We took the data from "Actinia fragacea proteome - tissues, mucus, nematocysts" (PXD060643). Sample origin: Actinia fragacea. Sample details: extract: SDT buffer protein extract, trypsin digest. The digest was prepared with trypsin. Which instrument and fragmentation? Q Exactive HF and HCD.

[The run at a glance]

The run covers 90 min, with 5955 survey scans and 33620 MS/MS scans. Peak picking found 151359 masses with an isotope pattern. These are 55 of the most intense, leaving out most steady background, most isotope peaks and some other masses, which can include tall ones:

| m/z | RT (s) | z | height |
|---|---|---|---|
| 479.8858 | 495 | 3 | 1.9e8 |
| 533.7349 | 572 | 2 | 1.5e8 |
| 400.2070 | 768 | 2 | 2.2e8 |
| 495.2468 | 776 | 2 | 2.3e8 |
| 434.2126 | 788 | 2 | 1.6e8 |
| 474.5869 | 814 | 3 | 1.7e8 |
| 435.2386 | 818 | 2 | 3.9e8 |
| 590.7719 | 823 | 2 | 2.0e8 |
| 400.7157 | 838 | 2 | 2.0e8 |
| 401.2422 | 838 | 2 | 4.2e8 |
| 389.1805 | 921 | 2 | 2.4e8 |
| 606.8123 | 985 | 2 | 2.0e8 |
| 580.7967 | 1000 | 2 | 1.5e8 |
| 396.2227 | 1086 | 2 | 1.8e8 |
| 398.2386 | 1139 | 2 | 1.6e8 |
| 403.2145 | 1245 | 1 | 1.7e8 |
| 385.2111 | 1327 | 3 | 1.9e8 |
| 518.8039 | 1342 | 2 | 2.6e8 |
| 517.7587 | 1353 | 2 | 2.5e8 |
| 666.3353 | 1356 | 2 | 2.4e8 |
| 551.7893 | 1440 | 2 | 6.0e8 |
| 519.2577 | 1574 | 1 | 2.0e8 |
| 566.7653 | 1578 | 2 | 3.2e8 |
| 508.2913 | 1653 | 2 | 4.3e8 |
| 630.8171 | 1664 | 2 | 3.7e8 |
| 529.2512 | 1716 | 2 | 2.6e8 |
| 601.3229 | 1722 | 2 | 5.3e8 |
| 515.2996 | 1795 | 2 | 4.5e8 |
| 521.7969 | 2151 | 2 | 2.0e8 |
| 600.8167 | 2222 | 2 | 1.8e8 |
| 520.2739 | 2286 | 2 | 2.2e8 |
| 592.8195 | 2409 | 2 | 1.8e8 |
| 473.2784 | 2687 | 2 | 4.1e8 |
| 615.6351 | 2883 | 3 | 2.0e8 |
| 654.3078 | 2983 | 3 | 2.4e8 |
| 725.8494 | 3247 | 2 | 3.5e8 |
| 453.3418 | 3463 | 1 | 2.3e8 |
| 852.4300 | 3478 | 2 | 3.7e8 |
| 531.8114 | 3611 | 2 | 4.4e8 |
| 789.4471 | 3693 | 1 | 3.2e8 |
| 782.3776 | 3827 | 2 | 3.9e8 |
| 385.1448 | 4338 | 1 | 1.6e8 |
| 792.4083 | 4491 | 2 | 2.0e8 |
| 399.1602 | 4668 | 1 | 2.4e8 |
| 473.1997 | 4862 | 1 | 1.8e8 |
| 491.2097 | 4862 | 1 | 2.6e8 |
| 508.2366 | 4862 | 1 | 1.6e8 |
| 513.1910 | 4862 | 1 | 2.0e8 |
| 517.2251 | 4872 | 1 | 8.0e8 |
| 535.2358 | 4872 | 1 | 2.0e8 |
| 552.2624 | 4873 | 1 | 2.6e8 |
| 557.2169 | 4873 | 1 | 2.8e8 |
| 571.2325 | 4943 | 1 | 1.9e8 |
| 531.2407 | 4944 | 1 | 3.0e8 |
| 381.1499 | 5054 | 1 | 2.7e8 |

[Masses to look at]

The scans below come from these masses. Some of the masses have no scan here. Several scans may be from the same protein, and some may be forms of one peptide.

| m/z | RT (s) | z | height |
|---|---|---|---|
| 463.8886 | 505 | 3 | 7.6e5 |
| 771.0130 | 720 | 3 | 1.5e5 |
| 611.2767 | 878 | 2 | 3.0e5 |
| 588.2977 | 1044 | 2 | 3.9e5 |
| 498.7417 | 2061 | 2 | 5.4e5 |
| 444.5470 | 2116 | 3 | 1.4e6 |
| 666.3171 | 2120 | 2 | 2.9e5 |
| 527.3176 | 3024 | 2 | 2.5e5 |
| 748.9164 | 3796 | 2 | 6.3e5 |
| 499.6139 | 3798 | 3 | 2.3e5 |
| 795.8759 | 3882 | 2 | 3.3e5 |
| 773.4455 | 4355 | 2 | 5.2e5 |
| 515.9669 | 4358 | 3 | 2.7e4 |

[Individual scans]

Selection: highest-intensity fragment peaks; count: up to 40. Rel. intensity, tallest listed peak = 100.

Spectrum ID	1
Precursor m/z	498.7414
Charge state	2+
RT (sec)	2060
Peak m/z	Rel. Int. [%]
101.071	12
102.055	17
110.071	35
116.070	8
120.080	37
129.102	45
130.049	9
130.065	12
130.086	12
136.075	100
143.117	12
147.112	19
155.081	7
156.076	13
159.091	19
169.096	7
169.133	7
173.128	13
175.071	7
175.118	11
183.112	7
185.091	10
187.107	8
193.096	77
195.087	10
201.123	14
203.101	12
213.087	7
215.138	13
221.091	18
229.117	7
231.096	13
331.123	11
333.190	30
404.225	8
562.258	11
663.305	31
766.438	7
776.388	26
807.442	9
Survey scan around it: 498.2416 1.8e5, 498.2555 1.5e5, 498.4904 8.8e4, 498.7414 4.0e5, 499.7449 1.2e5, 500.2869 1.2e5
Best match: GYLTNDWK, high, 99%
Assigned peaks:
136.075 → imm(Y)
193.096 → a_2
129.102 → y_1-H2O
663.305 → y_5
333.190 → y_2
776.388 → y_6
159.091 → imm(W)
147.112 → y_1
221.091 → b_2
215.138 → int. LT
130.086 → y_1-NH3
562.258 → y_4
331.123 → int. TND

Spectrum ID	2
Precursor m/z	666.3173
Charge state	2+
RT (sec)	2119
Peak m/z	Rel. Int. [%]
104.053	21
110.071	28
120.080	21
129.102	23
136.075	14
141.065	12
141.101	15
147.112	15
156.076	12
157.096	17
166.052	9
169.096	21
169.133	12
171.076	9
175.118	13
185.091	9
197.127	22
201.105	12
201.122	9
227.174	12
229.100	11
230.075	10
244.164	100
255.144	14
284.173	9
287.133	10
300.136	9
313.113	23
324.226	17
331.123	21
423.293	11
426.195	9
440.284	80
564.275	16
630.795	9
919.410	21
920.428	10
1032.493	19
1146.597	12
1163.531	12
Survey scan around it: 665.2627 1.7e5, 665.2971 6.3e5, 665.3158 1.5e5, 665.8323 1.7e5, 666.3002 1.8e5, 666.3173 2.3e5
Best match: APMIDIDEYHK, high, 99%
Assigned peaks:
110.071 → imm(H)
129.102 → y_1-H2O
919.410 → y_7
104.053 → imm(M)
169.096 → b_2
1032.493 → y_8
141.101 → a_2
147.112 → y_1
136.075 → imm(Y)
1163.531 → y_9
300.136 → b_3
284.173 → y_2
630.795 → y_10++

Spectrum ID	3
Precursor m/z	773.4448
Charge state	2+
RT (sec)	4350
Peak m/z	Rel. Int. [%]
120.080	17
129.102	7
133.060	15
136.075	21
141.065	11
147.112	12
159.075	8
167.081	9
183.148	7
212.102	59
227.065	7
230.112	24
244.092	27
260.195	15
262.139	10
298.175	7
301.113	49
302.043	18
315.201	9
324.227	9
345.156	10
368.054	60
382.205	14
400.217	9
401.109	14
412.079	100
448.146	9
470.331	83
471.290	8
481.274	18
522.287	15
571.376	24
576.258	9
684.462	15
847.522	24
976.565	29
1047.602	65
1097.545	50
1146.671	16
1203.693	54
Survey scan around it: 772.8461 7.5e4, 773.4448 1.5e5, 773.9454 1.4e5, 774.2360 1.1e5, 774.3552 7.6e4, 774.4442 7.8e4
Best match: GTALGVAEYLTPILK, high, 99%
Assigned peaks:
470.331 → y_4
1047.602 → y_9
212.102 → b_3-H2O
1203.693 → y_11
976.565 → y_8
571.376 → y_5
847.522 → y_7
230.112 → b_3
136.075 → imm(Y)
481.274 → b_6-H2O
1146.671 → y_10
260.195 → y_2
684.462 → y_6
382.205 → b_5-H2O
147.112 → y_1
141.065 → b_2-H2O
400.217 → b_5
324.227 → int. PIL
159.075 → b_2
129.102 → y_1-H2O

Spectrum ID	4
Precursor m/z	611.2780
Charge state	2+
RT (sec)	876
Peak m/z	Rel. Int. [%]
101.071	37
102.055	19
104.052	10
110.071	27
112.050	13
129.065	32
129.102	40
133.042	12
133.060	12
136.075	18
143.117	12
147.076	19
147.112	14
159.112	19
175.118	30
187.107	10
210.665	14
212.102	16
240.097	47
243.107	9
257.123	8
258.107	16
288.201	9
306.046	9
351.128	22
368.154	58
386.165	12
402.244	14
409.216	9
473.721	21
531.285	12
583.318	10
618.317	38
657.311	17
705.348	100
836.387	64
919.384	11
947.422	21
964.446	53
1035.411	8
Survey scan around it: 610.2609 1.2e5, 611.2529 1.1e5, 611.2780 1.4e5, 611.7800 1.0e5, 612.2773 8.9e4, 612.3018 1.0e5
Best match: EQQMSSENIR, high, 99%
Assigned peaks:
705.348 → y_6
836.387 → y_7
368.154 → b_3-H2O
964.446 → y_8
240.097 → b_2-H2O
618.317 → y_5
101.071 → imm(Q)
175.118 → y_1
947.422 → y_8-NH3
473.721 → y_8-H2O++
102.055 → a_1
258.107 → b_2
402.244 → y_3
386.165 → b_3
531.285 → y_4
104.052 → imm(M)
288.201 → y_2
257.123 → int. QQ

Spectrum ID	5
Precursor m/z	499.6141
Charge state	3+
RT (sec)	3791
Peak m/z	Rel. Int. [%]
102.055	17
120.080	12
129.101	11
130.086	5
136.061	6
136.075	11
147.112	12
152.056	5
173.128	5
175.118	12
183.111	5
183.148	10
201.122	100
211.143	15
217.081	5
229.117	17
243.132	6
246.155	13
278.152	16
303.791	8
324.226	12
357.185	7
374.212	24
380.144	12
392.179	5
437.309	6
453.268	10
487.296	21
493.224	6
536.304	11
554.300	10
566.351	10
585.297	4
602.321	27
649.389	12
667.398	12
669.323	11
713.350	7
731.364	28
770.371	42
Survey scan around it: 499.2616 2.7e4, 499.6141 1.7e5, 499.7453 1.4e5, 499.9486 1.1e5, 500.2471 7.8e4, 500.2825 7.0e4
Best match: IPILETVEDIQAR, high, 99%
Assigned peaks:
731.364 → y_6
602.321 → y_5
374.212 → y_3
487.296 → y_4
102.055 → imm(E)
211.143 → b_2
246.155 → y_2
324.226 → b_3
667.398 → b_6
649.389 → b_6-H2O
175.118 → y_1
453.268 → int. PILE
183.148 → a_2
566.351 → b_5
713.350 → y_6-H2O
357.185 → y_3-NH3
437.309 → b_4
585.297 → y_5-NH3

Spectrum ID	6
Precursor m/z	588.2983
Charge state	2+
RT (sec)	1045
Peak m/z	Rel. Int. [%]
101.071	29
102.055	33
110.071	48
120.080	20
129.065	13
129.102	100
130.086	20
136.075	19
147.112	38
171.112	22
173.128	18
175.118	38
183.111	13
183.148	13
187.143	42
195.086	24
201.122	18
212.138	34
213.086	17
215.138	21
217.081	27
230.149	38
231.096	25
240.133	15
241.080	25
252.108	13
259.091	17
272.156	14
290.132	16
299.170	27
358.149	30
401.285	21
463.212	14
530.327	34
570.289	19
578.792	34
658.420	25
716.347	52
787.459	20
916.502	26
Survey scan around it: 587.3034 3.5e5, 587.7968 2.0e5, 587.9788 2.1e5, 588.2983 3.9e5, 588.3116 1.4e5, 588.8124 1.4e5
Best match: EEEEKELLR as its M+1 isotope, high, 99%
Assigned peaks:
175.118 → y_1
578.792 → parent-H2O++
530.327 → y_4
102.055 → a_1
916.502 → y_7
231.096 → a_2
658.420 → y_5
241.080 → b_2-H2O
401.285 → y_3
787.459 → y_6
259.091 → b_2

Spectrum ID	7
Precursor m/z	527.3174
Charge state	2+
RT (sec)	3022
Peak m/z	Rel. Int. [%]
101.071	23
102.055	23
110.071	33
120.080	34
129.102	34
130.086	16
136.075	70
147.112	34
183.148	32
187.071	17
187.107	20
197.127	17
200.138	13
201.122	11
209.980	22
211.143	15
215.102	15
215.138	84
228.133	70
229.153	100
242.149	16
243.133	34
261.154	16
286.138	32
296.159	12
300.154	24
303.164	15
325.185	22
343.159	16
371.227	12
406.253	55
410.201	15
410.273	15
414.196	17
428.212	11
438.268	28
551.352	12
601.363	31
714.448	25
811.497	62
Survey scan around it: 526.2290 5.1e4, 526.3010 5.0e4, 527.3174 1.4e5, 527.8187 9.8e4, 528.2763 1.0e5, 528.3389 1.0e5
Best match: LEPLNLLNK, high, 99%
Assigned peaks:
215.138 → a_2
811.497 → y_7
406.253 → y_7++
243.133 → b_2
129.102 → y_1-H2O
147.112 → y_1
601.363 → y_5
438.268 → int. PLNL
714.448 → y_6
102.055 → imm(E)
325.185 → int. PLN
261.154 → y_2
130.086 → y_1-NH3
551.352 → int. PLNLL

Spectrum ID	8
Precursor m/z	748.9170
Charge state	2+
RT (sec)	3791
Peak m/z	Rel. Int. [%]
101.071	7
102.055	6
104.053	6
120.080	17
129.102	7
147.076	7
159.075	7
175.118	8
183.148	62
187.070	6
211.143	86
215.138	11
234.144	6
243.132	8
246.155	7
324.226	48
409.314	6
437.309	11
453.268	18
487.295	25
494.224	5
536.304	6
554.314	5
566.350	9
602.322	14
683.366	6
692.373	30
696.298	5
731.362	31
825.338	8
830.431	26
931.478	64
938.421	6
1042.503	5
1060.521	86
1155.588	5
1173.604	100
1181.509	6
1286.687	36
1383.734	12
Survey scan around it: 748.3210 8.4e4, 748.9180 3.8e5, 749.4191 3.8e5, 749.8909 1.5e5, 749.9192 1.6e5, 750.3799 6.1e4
Same neutral mass as scan 5, at another charge and at about the same time. Recurring here: that scan's b_3, b_4, b_5, y_1, y_2, y_4, y_5 and y_6.
Best match: IPILETVEDIQAR, high, 99%
Assigned peaks:
1173.604 → y_10
211.143 → b_2
1060.521 → y_9
931.478 → y_8
183.148 → a_2
324.226 → b_3
1286.687 → y_11
731.362 → y_6
692.373 → y_12++
830.431 → y_7
487.295 → y_4
453.268 → int. PILE
602.322 → y_5
1383.734 → y_12
215.138 → int. LE-CO
437.309 → b_4
566.350 → b_5
175.118 → y_1
243.132 → int. LE
101.071 → imm(Q)
246.155 → y_2
683.366 → y_12-H2O++
409.314 → a_4
102.055 → imm(E)
1042.503 → y_9-H2O
1155.588 → y_10-H2O
554.314 → int. PILET

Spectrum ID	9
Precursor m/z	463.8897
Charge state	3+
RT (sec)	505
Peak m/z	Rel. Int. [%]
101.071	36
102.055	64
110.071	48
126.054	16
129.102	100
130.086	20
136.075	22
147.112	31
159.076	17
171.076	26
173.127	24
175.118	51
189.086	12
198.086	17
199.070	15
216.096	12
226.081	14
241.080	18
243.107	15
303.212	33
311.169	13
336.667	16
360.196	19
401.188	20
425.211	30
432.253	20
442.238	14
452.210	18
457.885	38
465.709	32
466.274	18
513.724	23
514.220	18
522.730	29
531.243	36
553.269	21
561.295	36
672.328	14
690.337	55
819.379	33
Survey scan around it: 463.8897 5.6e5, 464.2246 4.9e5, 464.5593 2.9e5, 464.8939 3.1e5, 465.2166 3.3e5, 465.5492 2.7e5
Best match: QSLNQEEEEKR, high, 99%
Assigned peaks:
102.055 → imm(E)
690.337 → y_5
175.118 → y_1
457.885 → parent-H2O+++
531.243 → y_8++
561.295 → y_4
101.071 → a_1
819.379 → y_6
303.212 → y_2
465.709 → y_7-NH3++
425.211 → b_4-H2O
522.730 → y_8-NH3++
553.269 → b_5-H2O
401.188 → y_6-H2O++
432.253 → y_3
198.086 → b_2-H2O
336.667 → y_5-H2O++
199.070 → b_2-NH3
243.107 → int. NQ
672.328 → y_5-H2O
311.169 → b_3-H2O
216.096 → b_2

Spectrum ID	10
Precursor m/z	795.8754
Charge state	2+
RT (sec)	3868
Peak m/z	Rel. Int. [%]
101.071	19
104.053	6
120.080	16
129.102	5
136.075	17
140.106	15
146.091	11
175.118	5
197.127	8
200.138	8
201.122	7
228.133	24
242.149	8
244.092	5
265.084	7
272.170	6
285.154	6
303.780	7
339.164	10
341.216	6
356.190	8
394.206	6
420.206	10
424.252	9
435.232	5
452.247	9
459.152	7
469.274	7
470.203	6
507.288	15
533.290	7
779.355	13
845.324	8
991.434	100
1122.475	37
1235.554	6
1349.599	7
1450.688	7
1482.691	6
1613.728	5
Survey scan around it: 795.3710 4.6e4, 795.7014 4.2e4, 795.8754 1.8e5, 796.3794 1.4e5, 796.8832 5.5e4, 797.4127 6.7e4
Best match: GALNLMPDMDLTGDK, high, 99%
Assigned peaks:
991.434 → y_9
1122.475 → y_10
228.133 → int. LN
101.071 → a_2
779.355 → y_7
420.206 → y_4
339.164 → b_4-NH3
452.247 → b_5-NH3
200.138 → int. LN-CO
356.190 → b_4
242.149 → b_3
469.274 → b_5
459.152 → int. PDMD
533.290 → y_5
1349.599 → y_12
1235.554 → y_11
341.216 → int. LNL
104.053 → imm(M)
129.102 → y_1-H2O

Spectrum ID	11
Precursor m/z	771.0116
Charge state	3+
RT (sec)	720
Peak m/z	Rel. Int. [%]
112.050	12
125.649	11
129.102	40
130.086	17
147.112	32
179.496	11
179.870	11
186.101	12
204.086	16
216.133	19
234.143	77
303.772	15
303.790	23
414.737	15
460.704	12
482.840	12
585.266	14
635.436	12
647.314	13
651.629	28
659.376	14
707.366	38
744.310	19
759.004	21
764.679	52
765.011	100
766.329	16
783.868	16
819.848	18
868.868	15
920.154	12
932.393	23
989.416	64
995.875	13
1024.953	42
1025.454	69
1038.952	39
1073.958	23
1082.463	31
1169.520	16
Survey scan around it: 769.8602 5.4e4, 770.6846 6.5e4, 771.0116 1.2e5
Best match: EIDRDDTSSSSSSDRPQNVSK as its M+1 isotope, fairly high, 90%
Assigned peaks:
765.011 → parent-NH3+++
234.143 → y_2
1025.454 → y_19-H2O++
989.416 → b_18++
764.679 → parent-H2O+++
129.102 → y_1-H2O
1038.952 → b_19++
147.112 → y_1
1082.463 → b_20++
651.629 → y_18+++
932.393 → b_8
1073.958 → b_20-NH3++
216.133 → y_2-H2O
744.310 → b_6
819.848 → b_15++
130.086 → y_1-NH3
783.868 → y_15++
414.737 → y_7++

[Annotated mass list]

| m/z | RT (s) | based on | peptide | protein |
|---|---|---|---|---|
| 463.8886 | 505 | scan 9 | QSLNQEEEEKR | Trichohyalin-like isoform X1 (A0A6P8IMB6) |
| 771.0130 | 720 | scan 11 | EIDRDDTSSSSSSDRPQNVSK as its M+1 isotope | Trichohyalin-like isoform X1 (A0A6P8IMB6) |
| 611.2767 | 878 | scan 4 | EQQMSSENIR | Trichohyalin-like isoform X1 (A0A6P8IMB6) |
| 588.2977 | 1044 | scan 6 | EEEEKELLR as its M+1 isotope | Trichohyalin-like isoform X1 (A0A6P8IMB6) |
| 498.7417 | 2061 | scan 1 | GYLTNDWK | Homogentisate 1,2-dioxygenase (A0A6P8IQS8) |
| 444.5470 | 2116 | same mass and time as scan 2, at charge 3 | APMIDIDEYHK | Trichohyalin-like isoform X1 (A0A6P8IMB6) |
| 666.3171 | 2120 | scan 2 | APMIDIDEYHK | Trichohyalin-like isoform X1 (A0A6P8IMB6) |
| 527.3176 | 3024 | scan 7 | LEPLNLLNK | Myoferlin-like isoform X1 (A0A6P8HCV5) |
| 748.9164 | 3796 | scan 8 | IPILETVEDIQAR | Spectrin alpha chain, non-erythrocytic 1-like (A0A6P8J9G7) |
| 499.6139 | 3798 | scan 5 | IPILETVEDIQAR | Spectrin alpha chain, non-erythrocytic 1-like (A0A6P8J9G7) |
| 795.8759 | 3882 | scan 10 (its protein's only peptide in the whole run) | GALNLMPDMDLTGDK | Integrin alpha-9-like isoform X1 (A0A6P8J1S0) (rests on one peptide) |
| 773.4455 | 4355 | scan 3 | GTALGVAEYLTPILK | Ubiquitin-like-conjugating enzyme ATG3 (A0A6P8I2R6) |
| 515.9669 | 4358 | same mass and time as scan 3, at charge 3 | GTALGVAEYLTPILK | Ubiquitin-like-conjugating enzyme ATG3 (A0A6P8I2R6) |

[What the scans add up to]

- Scans 2, 4, 6, 9 and 11: 5 peptides of Trichohyalin-like isoform X1 (LOC116302387, A0A6P8IMB6, Actinia tenebrosa). These scans cover residues 992-1002, 1789-1809, 2026-2035, 2194-2204 and 2218-2226 of its 2645 residues.